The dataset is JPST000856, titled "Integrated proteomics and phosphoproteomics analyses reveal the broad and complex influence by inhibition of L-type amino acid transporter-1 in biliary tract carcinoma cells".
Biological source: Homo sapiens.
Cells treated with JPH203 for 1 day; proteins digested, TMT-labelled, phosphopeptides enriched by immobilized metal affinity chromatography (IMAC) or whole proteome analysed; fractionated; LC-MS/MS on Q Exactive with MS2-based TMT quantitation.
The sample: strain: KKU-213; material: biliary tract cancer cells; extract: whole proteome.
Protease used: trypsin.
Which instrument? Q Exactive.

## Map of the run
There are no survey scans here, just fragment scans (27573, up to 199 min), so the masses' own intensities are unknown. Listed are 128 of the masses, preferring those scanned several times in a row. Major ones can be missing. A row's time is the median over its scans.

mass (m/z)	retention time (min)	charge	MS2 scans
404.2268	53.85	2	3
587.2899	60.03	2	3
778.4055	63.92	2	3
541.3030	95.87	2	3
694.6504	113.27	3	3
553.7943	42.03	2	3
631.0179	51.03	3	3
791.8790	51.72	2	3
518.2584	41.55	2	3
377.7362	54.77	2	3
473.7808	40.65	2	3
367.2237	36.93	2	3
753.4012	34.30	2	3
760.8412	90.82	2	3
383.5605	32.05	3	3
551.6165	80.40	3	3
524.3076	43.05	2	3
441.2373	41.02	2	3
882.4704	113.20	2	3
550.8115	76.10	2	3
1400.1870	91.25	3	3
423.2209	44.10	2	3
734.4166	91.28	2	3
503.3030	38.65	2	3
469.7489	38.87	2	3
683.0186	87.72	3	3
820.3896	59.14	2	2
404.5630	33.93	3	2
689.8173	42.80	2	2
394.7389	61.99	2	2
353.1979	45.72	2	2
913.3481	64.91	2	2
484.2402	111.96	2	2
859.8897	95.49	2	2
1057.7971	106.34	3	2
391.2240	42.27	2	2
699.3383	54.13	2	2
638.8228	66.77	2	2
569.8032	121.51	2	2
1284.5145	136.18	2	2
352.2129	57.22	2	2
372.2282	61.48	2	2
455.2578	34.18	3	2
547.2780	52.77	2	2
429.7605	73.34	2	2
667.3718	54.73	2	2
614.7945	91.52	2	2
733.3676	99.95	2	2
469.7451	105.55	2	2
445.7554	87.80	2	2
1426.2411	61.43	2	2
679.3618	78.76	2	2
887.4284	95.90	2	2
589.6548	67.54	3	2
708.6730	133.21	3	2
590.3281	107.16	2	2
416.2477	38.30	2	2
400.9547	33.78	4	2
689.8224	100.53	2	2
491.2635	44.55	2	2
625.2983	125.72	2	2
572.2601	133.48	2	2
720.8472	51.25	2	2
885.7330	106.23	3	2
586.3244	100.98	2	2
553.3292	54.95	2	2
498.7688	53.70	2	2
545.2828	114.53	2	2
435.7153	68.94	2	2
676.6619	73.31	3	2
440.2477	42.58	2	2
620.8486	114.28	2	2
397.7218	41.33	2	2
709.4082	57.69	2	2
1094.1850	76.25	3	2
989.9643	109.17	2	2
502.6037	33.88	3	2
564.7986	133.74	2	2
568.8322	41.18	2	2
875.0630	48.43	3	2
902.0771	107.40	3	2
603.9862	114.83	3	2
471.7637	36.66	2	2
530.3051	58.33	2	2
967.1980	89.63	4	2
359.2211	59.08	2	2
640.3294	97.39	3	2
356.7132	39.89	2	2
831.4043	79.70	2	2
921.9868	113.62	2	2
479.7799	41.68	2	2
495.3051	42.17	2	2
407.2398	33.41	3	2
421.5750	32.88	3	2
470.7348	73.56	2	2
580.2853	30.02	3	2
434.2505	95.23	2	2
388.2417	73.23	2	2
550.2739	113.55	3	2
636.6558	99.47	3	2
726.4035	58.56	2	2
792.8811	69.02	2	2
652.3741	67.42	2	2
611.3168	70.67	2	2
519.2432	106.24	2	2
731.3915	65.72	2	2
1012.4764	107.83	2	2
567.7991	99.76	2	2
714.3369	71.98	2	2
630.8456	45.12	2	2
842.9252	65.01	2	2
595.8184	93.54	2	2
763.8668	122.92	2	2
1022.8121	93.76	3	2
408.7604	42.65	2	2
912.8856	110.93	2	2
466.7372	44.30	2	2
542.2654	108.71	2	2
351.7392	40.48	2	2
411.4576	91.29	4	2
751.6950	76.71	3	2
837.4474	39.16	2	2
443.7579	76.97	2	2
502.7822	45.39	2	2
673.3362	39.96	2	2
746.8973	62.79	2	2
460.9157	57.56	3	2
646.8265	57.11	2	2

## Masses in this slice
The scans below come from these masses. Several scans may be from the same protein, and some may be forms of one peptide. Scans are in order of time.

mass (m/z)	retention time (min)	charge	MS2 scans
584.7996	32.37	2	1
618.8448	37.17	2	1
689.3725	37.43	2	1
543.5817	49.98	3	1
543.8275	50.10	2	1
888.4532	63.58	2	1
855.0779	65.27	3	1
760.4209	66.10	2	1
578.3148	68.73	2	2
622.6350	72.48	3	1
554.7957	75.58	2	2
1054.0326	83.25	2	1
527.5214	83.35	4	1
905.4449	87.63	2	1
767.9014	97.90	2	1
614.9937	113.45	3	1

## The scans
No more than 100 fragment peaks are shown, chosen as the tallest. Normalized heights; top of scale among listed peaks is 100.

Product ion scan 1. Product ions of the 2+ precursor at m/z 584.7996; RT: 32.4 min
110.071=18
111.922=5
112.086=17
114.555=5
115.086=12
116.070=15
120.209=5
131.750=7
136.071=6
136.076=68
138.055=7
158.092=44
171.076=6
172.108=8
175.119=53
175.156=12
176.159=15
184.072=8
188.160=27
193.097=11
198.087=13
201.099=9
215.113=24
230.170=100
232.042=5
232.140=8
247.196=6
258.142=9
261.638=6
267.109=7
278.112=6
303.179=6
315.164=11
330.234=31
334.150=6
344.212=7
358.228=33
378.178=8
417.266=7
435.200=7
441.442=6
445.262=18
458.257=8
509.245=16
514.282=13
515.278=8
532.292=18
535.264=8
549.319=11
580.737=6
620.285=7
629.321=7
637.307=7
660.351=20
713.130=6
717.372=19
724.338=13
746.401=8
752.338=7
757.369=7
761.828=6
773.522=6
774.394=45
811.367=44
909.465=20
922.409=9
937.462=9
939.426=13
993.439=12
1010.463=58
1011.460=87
Proposed peptide: (+229.16)-QSSQGGYGR
Estimated confidence: 0.99
Protein: Interleukin enhancer-binding factor 3 (ILF3, Q12906)
Identified fragments: 112.09 = imm. R-NH3, 136.08 = imm. Y, 158.09 = y1-NH3, 175.12 = y1, 215.11 = y2-NH3, 230.17 = tag ion, 232.14 = y2, 278.11 = GGY internal, 330.23 = a1, 358.23 = b1, 378.18 = y3-NH3, 417.27 = a2, 435.20 = y4-NH3, 445.26 = b2, 509.25 = y5, 514.28 = b3-H2O, 532.29 = b3, 637.31 = y6, 660.35 = b4, 717.37 = b5, 724.34 = y7, 746.40 = a6, 757.37 = b6-NH3, 774.39 = b6, 811.37 = y8, 909.47 = a7, 937.46 = b7

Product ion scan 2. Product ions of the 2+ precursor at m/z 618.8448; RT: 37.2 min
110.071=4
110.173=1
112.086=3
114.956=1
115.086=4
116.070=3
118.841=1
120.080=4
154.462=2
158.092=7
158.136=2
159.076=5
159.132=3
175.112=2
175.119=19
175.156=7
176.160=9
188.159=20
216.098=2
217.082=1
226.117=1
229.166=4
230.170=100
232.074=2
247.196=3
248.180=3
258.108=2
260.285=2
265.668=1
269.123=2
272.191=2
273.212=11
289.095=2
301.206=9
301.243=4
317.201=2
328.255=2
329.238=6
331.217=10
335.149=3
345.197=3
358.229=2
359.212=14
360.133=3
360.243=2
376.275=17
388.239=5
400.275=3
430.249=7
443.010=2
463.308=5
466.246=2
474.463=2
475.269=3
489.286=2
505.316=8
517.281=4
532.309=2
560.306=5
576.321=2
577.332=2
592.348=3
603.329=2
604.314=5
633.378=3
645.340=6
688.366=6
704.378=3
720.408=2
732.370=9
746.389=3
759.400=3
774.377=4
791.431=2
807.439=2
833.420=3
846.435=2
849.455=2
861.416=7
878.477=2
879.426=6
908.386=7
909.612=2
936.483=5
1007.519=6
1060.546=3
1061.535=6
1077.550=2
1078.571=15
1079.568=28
Proposed peptide: (+229.16)-EASQESK(+229.16)
Estimated confidence: 0.99
Protein: Neuropilin-2 (NRP2, O60462)
Identified fragments: 230.17 = tag ion, 331.22 = a1, 359.21 = b1, 376.28 = y1, 430.25 = b2, 463.31 = y2, 489.29 = a3, 517.28 = b3, 592.35 = y3, 645.34 = b4, 720.41 = y4, 746.39 = a5, 774.38 = b5, 807.44 = y5, 833.42 = a6, 861.42 = b6, 878.48 = y6
Probable second peptide in the scan: (+229.16)-VAC(+57.02)QASSER, 2+, precursor 618.81. Ions: 175.12 = y1, 400.28 = b2, 560.31 = b3, 688.37 = b4, 759.40 = b5, 846.44 = b6, 908.39 = y8

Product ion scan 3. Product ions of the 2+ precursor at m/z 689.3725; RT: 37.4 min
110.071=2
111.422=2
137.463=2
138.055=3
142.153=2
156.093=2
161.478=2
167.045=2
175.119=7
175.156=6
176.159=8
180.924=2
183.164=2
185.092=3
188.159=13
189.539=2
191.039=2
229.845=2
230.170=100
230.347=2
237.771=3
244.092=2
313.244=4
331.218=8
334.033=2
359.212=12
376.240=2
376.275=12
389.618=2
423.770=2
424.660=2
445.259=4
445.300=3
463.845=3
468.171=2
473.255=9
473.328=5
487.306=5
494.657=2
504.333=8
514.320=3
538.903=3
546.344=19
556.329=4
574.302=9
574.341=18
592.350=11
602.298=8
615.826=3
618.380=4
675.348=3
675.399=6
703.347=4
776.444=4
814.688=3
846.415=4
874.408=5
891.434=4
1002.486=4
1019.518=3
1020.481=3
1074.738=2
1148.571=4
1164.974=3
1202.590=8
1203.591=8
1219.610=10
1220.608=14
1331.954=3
Proposed peptide: (+229.16)-ENETGNQK(+229.16)
Estimated confidence: 0.99
Protein: DnaJ homolog subfamily C member 14 (DNAJC14, Q6Y2X3)
Identified fragments: 230.17 = tag ion, 331.22 = a1, 359.21 = b1, 376.28 = y1, 445.26 = a2, 473.26 = b2, 487.31 = y2-NH3, 504.33 = y2, 574.30 = a3, 602.30 = b3, 618.38 = y3, 675.35 = a4, 675.40 = y4, 703.35 = b4, 776.44 = y5, 846.42 = a6, 874.41 = b6, 1019.52 = y7

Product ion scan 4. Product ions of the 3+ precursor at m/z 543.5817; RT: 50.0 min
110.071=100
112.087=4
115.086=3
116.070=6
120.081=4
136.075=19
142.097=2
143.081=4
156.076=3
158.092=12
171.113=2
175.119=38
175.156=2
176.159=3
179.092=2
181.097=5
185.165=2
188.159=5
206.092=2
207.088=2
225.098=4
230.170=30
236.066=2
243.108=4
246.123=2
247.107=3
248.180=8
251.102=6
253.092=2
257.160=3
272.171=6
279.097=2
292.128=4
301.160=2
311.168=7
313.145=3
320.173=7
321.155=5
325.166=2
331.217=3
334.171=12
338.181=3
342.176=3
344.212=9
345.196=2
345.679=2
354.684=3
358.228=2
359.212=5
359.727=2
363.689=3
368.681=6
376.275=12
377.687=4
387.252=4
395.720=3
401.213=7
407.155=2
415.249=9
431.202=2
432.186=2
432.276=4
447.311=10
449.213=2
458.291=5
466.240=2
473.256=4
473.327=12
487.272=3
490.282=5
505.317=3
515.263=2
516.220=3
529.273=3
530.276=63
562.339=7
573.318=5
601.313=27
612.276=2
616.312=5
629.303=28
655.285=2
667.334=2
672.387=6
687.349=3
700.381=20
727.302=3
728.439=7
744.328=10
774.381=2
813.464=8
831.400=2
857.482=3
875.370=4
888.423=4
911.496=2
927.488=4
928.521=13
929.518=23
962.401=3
Proposed peptide: (+229.16)-NADHSMN(+0.98)YQYR
Estimated confidence: 0.99
Protein: Interleukin enhancer-binding factor 3 (ILF3, Q12906)
Identified fragments: 110.07 = imm. H, 112.09 = imm. R-NH3, 136.08 = imm. Y, 158.09 = y1-NH3, 175.12 = y1, 207.09 = HS-H2O internal, 225.10 = HS internal, 230.17 = tag ion, 251.10 = N(+0.98)Y-CO internal, 253.09 = DH internal, 279.10 = N(+0.98)Y internal, 292.13 = YQ internal, 320.17 = y2-H2O, 321.16 = y2-NH3, 325.17 = b4-H2O++, 334.17 = b4++, 338.18 = y2, 344.21 = b1, 368.68 = b5-H2O++, 377.69 = b5++, 387.25 = a2, 407.16 = N(+0.98)YQ internal, 415.25 = b2, 449.21 = y3-NH3, 466.24 = y3, 530.28 = b3, 612.28 = y4-NH3, 629.30 = y4, 667.33 = b4, 727.30 = y5-NH3, 744.33 = y5, 875.37 = y6, 962.40 = y7

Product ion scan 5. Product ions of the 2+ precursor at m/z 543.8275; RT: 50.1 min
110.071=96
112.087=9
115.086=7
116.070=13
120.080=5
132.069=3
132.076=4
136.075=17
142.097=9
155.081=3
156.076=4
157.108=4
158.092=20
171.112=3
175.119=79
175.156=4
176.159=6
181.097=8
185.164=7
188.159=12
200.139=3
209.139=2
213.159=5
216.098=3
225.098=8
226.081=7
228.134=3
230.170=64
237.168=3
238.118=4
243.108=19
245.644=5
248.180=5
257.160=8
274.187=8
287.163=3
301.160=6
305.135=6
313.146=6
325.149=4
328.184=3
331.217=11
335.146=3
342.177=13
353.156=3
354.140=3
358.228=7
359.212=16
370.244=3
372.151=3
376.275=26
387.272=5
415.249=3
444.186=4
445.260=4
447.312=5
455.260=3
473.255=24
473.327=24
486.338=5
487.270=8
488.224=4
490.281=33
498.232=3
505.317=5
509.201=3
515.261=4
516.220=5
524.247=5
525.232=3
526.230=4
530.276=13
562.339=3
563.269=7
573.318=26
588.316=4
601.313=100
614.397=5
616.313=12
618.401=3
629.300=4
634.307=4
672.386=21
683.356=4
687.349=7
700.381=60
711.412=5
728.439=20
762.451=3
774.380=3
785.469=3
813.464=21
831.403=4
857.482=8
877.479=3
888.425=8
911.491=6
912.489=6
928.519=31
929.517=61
Proposed peptide: (+229.16)-ENQVIVR
Estimated confidence: 0.99
Protein: Epithelial splicing regulatory protein 1 (ESRP1, Q6NXG1)
Identified fragments: 112.09 = imm. R-NH3, 157.11 = y1-H2O, 158.09 = y1-NH3, 175.12 = y1, 230.17 = tag ion, 257.16 = y2-NH3, 274.19 = y2, 331.22 = a1, 342.18 = NQV internal, 359.21 = b1, 370.24 = y3-NH3, 387.27 = y3, 445.26 = a2, 455.26 = NQVI internal, 473.26 = b2, 486.34 = y4, 573.32 = a3, 601.31 = b3, 614.40 = y5, 672.39 = a4, 683.36 = b4-NH3, 700.38 = b4, 711.41 = y6-NH3, 728.44 = y6, 785.47 = a5, 813.46 = b5

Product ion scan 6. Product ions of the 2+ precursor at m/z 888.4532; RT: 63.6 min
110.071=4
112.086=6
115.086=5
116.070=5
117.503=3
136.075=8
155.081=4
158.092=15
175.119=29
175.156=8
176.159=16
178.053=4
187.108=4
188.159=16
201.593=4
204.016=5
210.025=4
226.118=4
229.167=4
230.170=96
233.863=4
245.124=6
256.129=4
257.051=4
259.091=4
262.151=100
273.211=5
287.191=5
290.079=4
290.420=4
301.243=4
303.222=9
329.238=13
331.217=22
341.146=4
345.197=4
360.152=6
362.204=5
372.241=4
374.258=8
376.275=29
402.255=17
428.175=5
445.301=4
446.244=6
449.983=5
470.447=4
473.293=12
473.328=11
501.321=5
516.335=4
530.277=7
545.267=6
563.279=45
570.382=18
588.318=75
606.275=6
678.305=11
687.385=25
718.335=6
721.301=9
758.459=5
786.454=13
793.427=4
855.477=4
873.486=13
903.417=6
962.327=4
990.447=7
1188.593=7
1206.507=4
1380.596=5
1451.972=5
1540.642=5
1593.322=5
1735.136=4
Proposed peptide: (+229.16)-TAADVVSPGAN(+0.98)SVDSR
Estimated confidence: 0.99
Protein: OTU domain-containing protein 4 (OTUD4, Q01804)
Identified fragments: 112.09 = imm. R-NH3, 155.08 = PG internal, 158.09 = y1-NH3, 175.12 = y1, 187.11 = VS internal, 226.12 = PGA internal, 230.17 = tag ion, 245.12 = y2-NH3, 262.15 = y2, 303.22 = a1, 331.22 = b1, 341.15 = PGAN(+0.98) internal, 360.15 = y3-NH3, 374.26 = a2, 402.26 = b2, 428.18 = PGAN(+0.98)S internal, 445.30 = a3, 473.29 = b3, 545.27 = y11++, 563.28 = y5, 588.32 = b4, 678.31 = y6, 687.39 = b5, 758.46 = a6, 786.45 = b6, 855.48 = b7-H2O, 873.49 = b7, 903.42 = y9, 990.45 = y10, 1188.59 = y12

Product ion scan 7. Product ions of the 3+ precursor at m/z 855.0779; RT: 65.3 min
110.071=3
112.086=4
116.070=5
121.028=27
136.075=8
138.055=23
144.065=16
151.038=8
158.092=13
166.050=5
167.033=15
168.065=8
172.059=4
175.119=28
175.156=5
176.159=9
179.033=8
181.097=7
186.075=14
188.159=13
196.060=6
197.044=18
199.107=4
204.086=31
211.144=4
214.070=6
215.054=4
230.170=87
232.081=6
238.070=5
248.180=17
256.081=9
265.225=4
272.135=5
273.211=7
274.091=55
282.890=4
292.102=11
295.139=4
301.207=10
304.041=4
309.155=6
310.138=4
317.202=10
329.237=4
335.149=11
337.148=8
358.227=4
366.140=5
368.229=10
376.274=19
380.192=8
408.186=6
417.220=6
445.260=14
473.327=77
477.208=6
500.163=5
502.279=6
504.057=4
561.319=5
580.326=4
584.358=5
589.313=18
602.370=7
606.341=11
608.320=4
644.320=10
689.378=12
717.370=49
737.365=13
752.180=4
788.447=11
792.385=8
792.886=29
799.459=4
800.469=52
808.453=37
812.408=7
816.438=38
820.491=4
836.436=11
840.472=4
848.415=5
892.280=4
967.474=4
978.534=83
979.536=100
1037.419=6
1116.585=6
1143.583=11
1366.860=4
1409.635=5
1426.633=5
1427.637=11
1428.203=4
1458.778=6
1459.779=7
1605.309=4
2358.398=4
Proposed peptide: (+229.16)-AGSGSQVPTEPK(+229.16) plus O-linked sugar of composition HexNAc1Hex1NeuAc2 (+947.323 Da), site not determined
Estimated confidence: 0.90
Protein: Syndecan-4 (SDC4, P31431)
Identified fragments: 138.06 = HexNAc fragment, 144.07 = HexNAc fragment, 168.07 = HexNAc-2H2O, 186.08 = HexNAc-H2O, 204.09 = HexNAc, 230.17 = tag ion, 273.21 = a1, 274.09 = NeuAc-H2O, 292.10 = NeuAc, 301.21 = b1, 358.23 = b2, 366.14 = HexHexNAc, 376.27 = y1, 445.26 = b3, 473.33 = y2, 502.28 = b4, 561.32 = a5, 584.36 = y3-H2O, 589.31 = b5, 602.37 = y3, 689.38 = a6, 717.37 = b6, 788.45 = a7, 800.47 = y5, 808.45 = Y0++, 816.44 = b7, 1143.58 = b10

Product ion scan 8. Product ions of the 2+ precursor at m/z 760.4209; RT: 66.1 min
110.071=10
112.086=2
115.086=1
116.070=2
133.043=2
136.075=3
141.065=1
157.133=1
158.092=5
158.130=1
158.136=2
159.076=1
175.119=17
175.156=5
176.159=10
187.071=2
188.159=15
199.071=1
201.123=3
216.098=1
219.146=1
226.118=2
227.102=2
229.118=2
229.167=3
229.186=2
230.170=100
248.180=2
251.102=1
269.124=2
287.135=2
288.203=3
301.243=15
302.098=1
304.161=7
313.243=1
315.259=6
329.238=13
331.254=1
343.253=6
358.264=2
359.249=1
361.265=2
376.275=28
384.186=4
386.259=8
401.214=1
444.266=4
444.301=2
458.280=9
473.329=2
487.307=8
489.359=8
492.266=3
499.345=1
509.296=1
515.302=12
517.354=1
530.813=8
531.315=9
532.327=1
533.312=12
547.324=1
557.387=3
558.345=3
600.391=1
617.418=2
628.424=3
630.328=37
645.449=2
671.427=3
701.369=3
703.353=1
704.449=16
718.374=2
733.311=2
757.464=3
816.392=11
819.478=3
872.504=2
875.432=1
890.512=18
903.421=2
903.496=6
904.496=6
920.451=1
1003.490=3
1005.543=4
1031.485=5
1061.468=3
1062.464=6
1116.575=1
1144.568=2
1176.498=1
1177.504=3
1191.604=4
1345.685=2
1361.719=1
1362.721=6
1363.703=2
Proposed peptide: (+229.16)-VGLTAY(+79.97)VMK(+229.16)
Estimated confidence: 0.99
Protein: DNA replication licensing factor MCM4 (MCM4, P33991)
Identified fragments: 136.08 = imm. Y, 230.17 = tag ion, 301.24 = a1, 329.24 = b1, 358.26 = a2, 359.25 = y1-NH3, 376.28 = y1, 386.26 = b2, 499.35 = b3, 600.39 = b4, 671.43 = b5, 903.42 = y5-NH3, 920.45 = y5, 1003.49 = y6-H2O, 1116.58 = y7-H2O, 1144.57 = b8, 1191.60 = y8

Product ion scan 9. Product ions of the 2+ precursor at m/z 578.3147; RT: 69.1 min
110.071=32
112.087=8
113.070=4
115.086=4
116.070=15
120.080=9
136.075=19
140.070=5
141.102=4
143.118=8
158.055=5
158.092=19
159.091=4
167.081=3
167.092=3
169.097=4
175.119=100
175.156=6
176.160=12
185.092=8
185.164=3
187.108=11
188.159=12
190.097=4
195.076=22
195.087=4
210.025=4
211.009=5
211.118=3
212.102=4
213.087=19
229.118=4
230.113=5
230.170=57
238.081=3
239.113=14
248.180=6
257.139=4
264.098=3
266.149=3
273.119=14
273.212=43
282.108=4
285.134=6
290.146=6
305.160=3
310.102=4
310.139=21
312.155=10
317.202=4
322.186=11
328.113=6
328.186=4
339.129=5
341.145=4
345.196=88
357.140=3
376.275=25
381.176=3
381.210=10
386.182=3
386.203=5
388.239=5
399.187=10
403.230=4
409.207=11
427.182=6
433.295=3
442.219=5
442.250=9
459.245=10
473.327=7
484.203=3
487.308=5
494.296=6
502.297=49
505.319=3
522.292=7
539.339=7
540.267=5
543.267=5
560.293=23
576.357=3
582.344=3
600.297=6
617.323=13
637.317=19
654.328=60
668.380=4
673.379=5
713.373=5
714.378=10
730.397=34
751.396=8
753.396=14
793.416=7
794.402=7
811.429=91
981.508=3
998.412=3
Proposed peptide: (+229.16)-DPPDVLDR
Estimated confidence: 0.99
Protein: Interleukin enhancer-binding factor 3 (ILF3, Q12906) (or a close relative)
Identified fragments: 112.09 = imm. R-NH3, 158.09 = y1-NH3, 175.12 = y1, 185.09 = PD-CO internal, 213.09 = PD internal, 229.12 = LD internal, 230.17 = tag ion, 273.12 = y2-NH3, 290.15 = y2, 310.14 = PPD internal, 312.16 = PDV internal, 317.20 = a1, 328.19 = DVL internal, 345.20 = b1, 386.20 = y3-NH3, 403.23 = y3, 409.21 = PPDV internal, 442.25 = b2, 502.30 = y4, 522.29 = PPDVL internal, 540.27 = PDVLD internal, 600.30 = y5-NH3, 617.32 = y5, 637.32 = PPDVLD internal, 654.33 = b4, 714.38 = y6, 753.40 = b5, 793.42 = y7-H2O, 794.40 = y7-NH3, 811.43 = y7, 981.51 = b7

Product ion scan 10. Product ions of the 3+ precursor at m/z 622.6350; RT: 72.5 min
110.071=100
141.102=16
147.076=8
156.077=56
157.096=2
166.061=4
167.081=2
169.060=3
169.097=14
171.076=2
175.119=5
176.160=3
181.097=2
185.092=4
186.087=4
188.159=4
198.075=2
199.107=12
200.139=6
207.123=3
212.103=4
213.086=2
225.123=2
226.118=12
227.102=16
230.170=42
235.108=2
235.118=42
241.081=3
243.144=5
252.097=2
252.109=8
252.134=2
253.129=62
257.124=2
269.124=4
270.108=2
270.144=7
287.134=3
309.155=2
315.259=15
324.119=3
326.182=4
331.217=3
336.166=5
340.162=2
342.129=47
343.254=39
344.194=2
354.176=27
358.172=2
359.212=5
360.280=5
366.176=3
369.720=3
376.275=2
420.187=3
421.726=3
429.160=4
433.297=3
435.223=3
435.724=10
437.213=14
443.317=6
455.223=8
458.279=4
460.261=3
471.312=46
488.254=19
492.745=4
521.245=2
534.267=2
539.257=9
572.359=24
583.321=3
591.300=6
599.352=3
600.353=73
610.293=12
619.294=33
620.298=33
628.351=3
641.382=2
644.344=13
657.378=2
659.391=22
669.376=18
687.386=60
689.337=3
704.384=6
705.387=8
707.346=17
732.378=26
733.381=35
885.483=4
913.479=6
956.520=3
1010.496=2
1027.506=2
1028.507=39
Proposed peptide: (+229.16)-LQESPEDMPAGQTPH
Estimated confidence: 0.99
Protein: DNA replication licensing factor MCM4 (MCM4, P33991)
Identified fragments: 110.07 = imm. H, 141.10 = PA-CO internal, 156.08 = y1, 157.10 = SP-CO internal, 167.08 = SP-H2O internal, 169.10 = PA internal, 181.10 = TP-H2O internal, 185.09 = SP internal, 186.09 = GQ internal, 199.11 = TP internal, 226.12 = PAG internal, 227.10 = PE internal, 230.17 = tag ion, 235.12 = y2-H2O, 253.13 = y2, 257.12 = AGQ internal, 269.12 = GQT-H2O internal, 287.13 = GQT internal, 315.26 = a1, 324.12 = PED-H2O internal, 336.17 = y3-H2O, 342.13 = PED internal, 343.25 = b1, 354.18 = y3, 358.17 = AGQT internal, 429.16 = SPED internal, 443.32 = a2, 455.22 = PAGQT internal, 471.31 = b2, 521.25 = y5-H2O, 539.26 = y5, 572.36 = a3, 600.35 = b3, 610.29 = y6, 659.39 = a4, 669.38 = b4-H2O, 687.39 = b4, 689.34 = y7-H2O, 707.35 = y7, 885.48 = a6, 913.48 = b6, 1010.50 = b7-H2O, 1028.51 = b7

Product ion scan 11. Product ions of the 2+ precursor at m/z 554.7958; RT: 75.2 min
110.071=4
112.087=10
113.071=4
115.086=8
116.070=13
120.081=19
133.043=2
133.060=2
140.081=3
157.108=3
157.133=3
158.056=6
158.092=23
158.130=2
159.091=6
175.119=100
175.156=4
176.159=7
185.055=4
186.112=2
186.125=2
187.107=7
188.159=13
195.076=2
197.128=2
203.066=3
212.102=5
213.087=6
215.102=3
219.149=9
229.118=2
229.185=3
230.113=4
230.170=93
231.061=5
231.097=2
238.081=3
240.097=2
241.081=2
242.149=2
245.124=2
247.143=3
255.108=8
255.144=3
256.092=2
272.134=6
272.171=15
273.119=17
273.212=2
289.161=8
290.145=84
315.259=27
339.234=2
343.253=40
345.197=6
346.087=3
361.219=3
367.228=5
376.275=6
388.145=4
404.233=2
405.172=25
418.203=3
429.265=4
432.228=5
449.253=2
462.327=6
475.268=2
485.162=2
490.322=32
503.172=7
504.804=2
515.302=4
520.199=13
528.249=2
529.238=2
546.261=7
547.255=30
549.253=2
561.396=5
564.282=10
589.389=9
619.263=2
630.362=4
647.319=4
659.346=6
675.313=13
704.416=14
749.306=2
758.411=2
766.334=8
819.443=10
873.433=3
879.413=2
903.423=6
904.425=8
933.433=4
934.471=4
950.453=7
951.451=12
Proposed peptide: (+229.16)-IFVN(+0.98)DDR
Estimated confidence: 0.99
Protein: Interleukin enhancer-binding factor 3 (ILF3, Q12906)
Identified fragments: 112.09 = imm. R-NH3, 120.08 = imm. F, 157.11 = y1-H2O, 158.09 = y1-NH3, 175.12 = y1, 187.11 = VN(+0.98)-CO internal, 203.07 = N(+0.98)D-CO internal, 215.10 = VN(+0.98) internal, 219.15 = FV-CO internal, 230.17 = tag ion, 231.06 = N(+0.98)D internal, 247.14 = FV internal, 272.13 = y2-H2O, 273.12 = y2-NH3, 290.15 = y2, 315.26 = a1, 343.25 = b1, 346.09 = N(+0.98)DD internal, 388.15 = y3-NH3, 405.17 = y3, 462.33 = a2, 490.32 = b2, 503.17 = y4-NH3, 520.20 = y4, 561.40 = a3, 589.39 = b3, 619.26 = y5, 704.42 = b4, 749.31 = y6-NH3, 766.33 = y6, 819.44 = b5, 934.47 = b6

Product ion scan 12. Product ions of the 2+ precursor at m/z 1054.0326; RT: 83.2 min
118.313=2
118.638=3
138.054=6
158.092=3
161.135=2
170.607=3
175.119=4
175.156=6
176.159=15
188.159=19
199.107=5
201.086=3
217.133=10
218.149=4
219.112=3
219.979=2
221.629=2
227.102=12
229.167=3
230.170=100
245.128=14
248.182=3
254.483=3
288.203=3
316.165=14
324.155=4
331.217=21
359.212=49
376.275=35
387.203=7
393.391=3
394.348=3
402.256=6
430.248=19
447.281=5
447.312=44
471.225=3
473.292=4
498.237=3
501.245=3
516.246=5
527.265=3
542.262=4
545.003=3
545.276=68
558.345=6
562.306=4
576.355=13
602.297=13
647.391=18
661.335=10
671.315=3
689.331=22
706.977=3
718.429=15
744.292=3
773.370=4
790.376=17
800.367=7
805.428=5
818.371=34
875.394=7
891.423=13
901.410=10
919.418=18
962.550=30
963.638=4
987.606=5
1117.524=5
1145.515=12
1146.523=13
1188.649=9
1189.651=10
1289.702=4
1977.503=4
Proposed peptide: (+229.16)-EADGSETPEPFAAEAK(+229.16)
Estimated confidence: 0.99
Protein: Staphylococcal nuclease domain-containing protein 1 (SND1, Q7KZF4)
Identified fragments: 199.11 = TP internal, 201.09 = AE internal, 217.13 = PF-CO internal, 219.11 = FA internal, 227.10 = PE internal, 230.17 = tag ion, 245.13 = PF internal, 316.17 = PFA internal, 324.16 = PEP internal, 331.22 = a1, 359.21 = b1, 376.28 = y1, 387.20 = PFAA internal, 402.26 = a2, 430.25 = b2, 447.31 = y2, 471.23 = PEPF internal, 516.25 = PFAAE internal, 527.27 = b3-H2O, 542.26 = PEPFA internal, 545.28 = b3, 558.35 = y3-H2O, 576.36 = y3, 602.30 = b4, 647.39 = y4, 661.34 = a5, 671.32 = b5-H2O, 689.33 = b5, 718.43 = y5, 790.38 = a6, 800.37 = b6-H2O, 818.37 = b6, 891.42 = a7, 901.41 = b7-H2O, 919.42 = b7, 962.55 = y7, 1117.52 = a9, 1145.52 = b9, 1146.52 = b9 isotope, 1188.65 = y9, 1189.65 = y9 isotope, 1289.70 = y10

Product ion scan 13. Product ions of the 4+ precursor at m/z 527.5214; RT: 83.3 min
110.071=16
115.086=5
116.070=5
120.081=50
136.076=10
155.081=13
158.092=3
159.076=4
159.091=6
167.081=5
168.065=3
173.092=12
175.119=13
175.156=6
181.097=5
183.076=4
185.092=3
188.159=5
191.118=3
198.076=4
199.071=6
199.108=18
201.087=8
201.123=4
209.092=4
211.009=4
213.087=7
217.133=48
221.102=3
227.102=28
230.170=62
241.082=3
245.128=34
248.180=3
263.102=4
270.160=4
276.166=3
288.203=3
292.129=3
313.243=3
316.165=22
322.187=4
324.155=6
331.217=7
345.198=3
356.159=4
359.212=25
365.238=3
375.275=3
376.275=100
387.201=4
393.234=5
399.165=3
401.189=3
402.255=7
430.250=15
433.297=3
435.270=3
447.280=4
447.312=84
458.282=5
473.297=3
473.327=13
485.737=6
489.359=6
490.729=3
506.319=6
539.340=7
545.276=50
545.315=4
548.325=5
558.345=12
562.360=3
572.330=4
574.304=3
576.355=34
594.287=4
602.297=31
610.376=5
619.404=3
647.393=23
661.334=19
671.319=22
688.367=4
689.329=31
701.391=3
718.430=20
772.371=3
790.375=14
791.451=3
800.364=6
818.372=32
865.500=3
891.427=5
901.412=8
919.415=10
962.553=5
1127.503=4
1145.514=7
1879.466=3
The same neutral mass as scan 12, in a different charge state and at about the same time. Shared peaks include scan 12's b7, b9, y1, y2, y3, y4, y5 and y7.
Proposed peptide: (+229.16)-EADGSETPEPFAAEAK(+229.16)
Estimated confidence: 0.99
Protein: Staphylococcal nuclease domain-containing protein 1 (SND1, Q7KZF4)
Identified fragments: 120.08 = imm. F, 173.09 = AE-CO internal, 181.10 = TP-H2O internal, 183.08 = AE-H2O internal, 199.11 = TP internal, 201.09 = AE internal, 209.09 = PE-H2O internal, 217.13 = PF-CO internal, 227.10 = PE internal, 230.17 = tag ion, 245.13 = PF internal, 316.17 = PFA internal, 324.16 = PEP internal, 331.22 = a1, 359.21 = b1, 376.28 = y1, 387.20 = PFAA internal, 402.26 = a2, 430.25 = b2, 447.31 = y2, 545.28 = b3, 558.35 = y3-H2O, 574.30 = a4, 576.36 = y3, 602.30 = b4, 647.39 = y4, 661.33 = a5, 671.32 = b5-H2O, 689.33 = b5, 718.43 = y5, 790.38 = a6, 800.36 = b6-H2O, 818.37 = b6, 865.50 = y6, 891.43 = a7, 901.41 = b7-H2O, 919.42 = b7, 962.55 = y7, 1127.50 = b9-H2O, 1145.51 = b9

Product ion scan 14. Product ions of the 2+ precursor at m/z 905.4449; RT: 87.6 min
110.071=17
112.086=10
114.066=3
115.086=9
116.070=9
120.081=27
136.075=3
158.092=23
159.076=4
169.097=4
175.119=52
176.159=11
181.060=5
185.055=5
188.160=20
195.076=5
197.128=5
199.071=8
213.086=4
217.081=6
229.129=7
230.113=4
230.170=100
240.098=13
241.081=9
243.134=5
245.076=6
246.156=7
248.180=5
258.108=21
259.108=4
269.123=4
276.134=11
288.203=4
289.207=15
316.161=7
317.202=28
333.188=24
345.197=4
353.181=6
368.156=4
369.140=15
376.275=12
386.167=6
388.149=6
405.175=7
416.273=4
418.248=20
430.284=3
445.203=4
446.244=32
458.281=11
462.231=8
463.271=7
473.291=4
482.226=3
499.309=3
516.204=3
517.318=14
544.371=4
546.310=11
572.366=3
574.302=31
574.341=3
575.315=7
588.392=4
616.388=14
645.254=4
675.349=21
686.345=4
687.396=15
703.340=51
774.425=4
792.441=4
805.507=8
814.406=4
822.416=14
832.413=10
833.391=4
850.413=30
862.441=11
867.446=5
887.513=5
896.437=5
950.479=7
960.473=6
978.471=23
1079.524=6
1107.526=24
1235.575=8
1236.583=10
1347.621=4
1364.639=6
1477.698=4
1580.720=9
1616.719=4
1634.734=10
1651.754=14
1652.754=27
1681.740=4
Proposed peptide: (+229.16)-SEQEFQEQLESAR
Estimated confidence: 0.99
Protein: Methylcrotonoyl-CoA carboxylase subunit alpha, mitochondrial (MCCC1, Q96RQ3)
Identified fragments: 112.09 = imm. R-NH3, 120.08 = imm. F, 158.09 = y1-NH3, 159.08 = SA internal, 175.12 = y1, 199.07 = ES-H2O internal, 217.08 = ES internal, 229.13 = y2-NH3, 230.11 = EQ-CO internal, 230.17 = tag ion, 240.10 = EQ-H2O internal, 243.13 = LE internal, 246.16 = y2, 258.11 = EQ internal, 276.13 = FQ internal, 289.21 = a1, 316.16 = y3-NH3, 317.20 = b1, 333.19 = y3, 368.16 = QEQ-H2O internal, 386.17 = QEQ internal, 405.18 = QEF internal, 418.25 = a2, 445.20 = y4-NH3, 446.24 = b2, 462.23 = y4, 546.31 = a3, 574.30 = b3, 575.32 = y5, 675.35 = a4, 686.35 = y6-NH3, 703.34 = b4, 814.41 = y7-H2O, 822.42 = a5, 832.41 = y7, 833.39 = b5-NH3, 850.41 = b5, 896.44 = precursor-H2O++, 950.48 = a6, 960.47 = y8, 978.47 = b6, 1235.58 = b8, 1236.58 = y10, 1347.62 = y11-NH3, 1364.64 = y11, 1477.70 = b10

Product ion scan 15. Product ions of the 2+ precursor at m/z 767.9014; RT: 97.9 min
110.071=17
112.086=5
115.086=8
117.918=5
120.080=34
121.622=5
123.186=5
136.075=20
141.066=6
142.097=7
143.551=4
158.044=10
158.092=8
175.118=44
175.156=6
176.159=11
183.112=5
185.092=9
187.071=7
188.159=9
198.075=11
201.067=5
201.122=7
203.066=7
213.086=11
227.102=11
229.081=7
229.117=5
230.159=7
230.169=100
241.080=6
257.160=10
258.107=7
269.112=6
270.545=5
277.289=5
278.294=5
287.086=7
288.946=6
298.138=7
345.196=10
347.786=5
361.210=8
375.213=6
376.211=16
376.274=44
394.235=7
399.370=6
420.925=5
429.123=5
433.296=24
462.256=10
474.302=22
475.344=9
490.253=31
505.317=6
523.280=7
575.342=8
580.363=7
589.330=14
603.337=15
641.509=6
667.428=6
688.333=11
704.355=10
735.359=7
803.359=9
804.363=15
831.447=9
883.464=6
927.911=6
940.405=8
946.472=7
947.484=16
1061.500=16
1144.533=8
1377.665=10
Proposed peptide: (+229.16)-MELIDDN(+0.98)TVVR
Estimated confidence: 0.99
Protein: Epithelial splicing regulatory protein 1 (ESRP1, Q6NXG1)
Identified fragments: 112.09 = imm. R-NH3, 158.09 = y1-NH3, 175.12 = y1, 230.17 = tag ion, 257.16 = y2-NH3, 361.21 = b1, 462.26 = a2, 474.30 = y4, 490.25 = b2, 523.28 = y9++, 575.34 = a3, 589.33 = y5, 603.34 = b3, 704.36 = y6, 831.45 = b5, 946.47 = b6, 1061.50 = b7, 1144.53 = b8-H2O

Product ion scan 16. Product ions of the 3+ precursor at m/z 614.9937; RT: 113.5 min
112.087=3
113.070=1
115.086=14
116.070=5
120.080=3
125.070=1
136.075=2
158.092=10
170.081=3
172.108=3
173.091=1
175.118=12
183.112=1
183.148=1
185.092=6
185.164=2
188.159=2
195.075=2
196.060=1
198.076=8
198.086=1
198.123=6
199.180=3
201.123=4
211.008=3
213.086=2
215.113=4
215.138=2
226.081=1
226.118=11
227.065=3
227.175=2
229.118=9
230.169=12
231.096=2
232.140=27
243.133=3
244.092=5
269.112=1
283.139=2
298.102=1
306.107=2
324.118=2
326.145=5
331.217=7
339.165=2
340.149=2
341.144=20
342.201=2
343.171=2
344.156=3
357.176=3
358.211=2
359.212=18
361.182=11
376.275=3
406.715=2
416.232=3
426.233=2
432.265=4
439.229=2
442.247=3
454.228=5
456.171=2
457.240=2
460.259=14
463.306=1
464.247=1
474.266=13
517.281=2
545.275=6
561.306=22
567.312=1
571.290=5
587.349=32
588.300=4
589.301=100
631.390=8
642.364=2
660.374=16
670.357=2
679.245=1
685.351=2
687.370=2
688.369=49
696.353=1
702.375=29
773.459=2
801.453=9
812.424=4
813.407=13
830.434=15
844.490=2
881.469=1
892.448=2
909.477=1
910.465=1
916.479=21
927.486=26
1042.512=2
Proposed peptide: (+229.16)-ETEVIDPQDLLEGR
Estimated confidence: 0.99
Protein: Syndecan-4 (SDC4, P31431)
Identified fragments: 112.09 = imm. R-NH3, 158.09 = y1-NH3, 175.12 = y1, 185.09 = DP-CO internal, 198.12 = PQ-CO internal, 199.18 = LL-CO internal, 201.12 = EV-CO internal, 213.09 = DP internal, 215.11 = y2-NH3, 215.14 = LE-CO internal, 226.12 = PQ internal, 227.18 = LL internal, 229.12 = EV internal, 230.17 = tag ion, 231.10 = TE internal, 232.14 = y2, 243.13 = LE internal, 244.09 = QD internal, 331.22 = a1, 341.14 = DPQ internal, 342.20 = EVI internal, 343.17 = y3-H2O, 344.16 = y3-NH3, 357.18 = QDL internal, 359.21 = b1, 361.18 = y3, 406.72 = y7-H2O++, 432.27 = a2, 442.25 = b2-H2O, 454.23 = IDPQ internal, 456.17 = DPQD internal, 457.24 = y4-NH3, 460.26 = b2, 464.25 = y8++, 474.27 = y4, 561.31 = a3, 567.31 = PQDLL internal, 571.29 = b3-H2O, 587.35 = y5, 589.30 = b3, 660.37 = a4, 670.36 = b4-H2O, 685.35 = y6-NH3, 688.37 = b4, 696.35 = PQDLLE internal, 702.38 = y6, 773.46 = a5, 801.45 = b5, 812.42 = y7-H2O, 813.41 = y7-NH3, 830.43 = y7, 909.48 = y8-H2O, 910.47 = y8-NH3, 916.48 = b6, 927.49 = y8, 1042.51 = y9

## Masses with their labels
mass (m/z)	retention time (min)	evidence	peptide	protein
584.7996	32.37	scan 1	(+229.16)-QSSQGGYGR	ILF3
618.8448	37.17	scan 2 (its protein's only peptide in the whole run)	(+229.16)-EASQESK(+229.16)	NRP2 (rests on one peptide)
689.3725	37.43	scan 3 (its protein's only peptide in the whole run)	(+229.16)-ENETGNQK(+229.16)	DNAJC14 (rests on one peptide)
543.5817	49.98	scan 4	(+229.16)-NADHSMN(+0.98)YQYR	ILF3
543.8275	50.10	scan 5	(+229.16)-ENQVIVR	ESRP1
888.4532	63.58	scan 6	(+229.16)-TAADVVSPGAN(+0.98)SVDSR	OTUD4
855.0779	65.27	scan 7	(+229.16)-AGSGSQVPTEPK(+229.16) and O-linked sugar of composition HexNAc1Hex1NeuAc2 (+947.323 Da), position not fixed by the fragments	SDC4
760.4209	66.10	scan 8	(+229.16)-VGLTAY(+79.97)VMK(+229.16)	MCM4
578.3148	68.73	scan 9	(+229.16)-DPPDVLDR	ILF3 (or a close relative)
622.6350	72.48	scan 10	(+229.16)-LQESPEDMPAGQTPH	MCM4
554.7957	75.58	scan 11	(+229.16)-IFVN(+0.98)DDR	ILF3
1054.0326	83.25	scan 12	(+229.16)-EADGSETPEPFAAEAK(+229.16)	SND1
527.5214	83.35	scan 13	(+229.16)-EADGSETPEPFAAEAK(+229.16)	SND1
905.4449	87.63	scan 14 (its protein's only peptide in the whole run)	(+229.16)-SEQEFQEQLESAR	MCCC1 (rests on one peptide)
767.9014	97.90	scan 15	(+229.16)-MELIDDN(+0.98)TVVR	ESRP1
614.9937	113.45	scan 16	(+229.16)-ETEVIDPQDLLEGR	SDC4

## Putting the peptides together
- Scans 1, 4, 9 and 11: 4 peptides of Interleukin enhancer-binding factor 3 (ILF3, Q12906). These scans cover residues 6-12, 193-200 and 875-894 of its 894 residues. 1 of the peptides could also come from a close relative.
- Scans 5 and 15: 2 peptides of Epithelial splicing regulatory protein 1 (ESRP1, Q6NXG1). These scans cover residues 218-228 and 323-329 of its 681 residues.
- Scans 7 and 16: 2 peptides of Syndecan-4 (SDC4, P31431). These scans cover residues 23-36 and 93-104 of its 198 residues.
- Scans 8 and 10: 2 peptides of DNA replication licensing factor MCM4 (MCM4, P33991). These scans cover residues 354-368 and 541-549 of its 863 residues.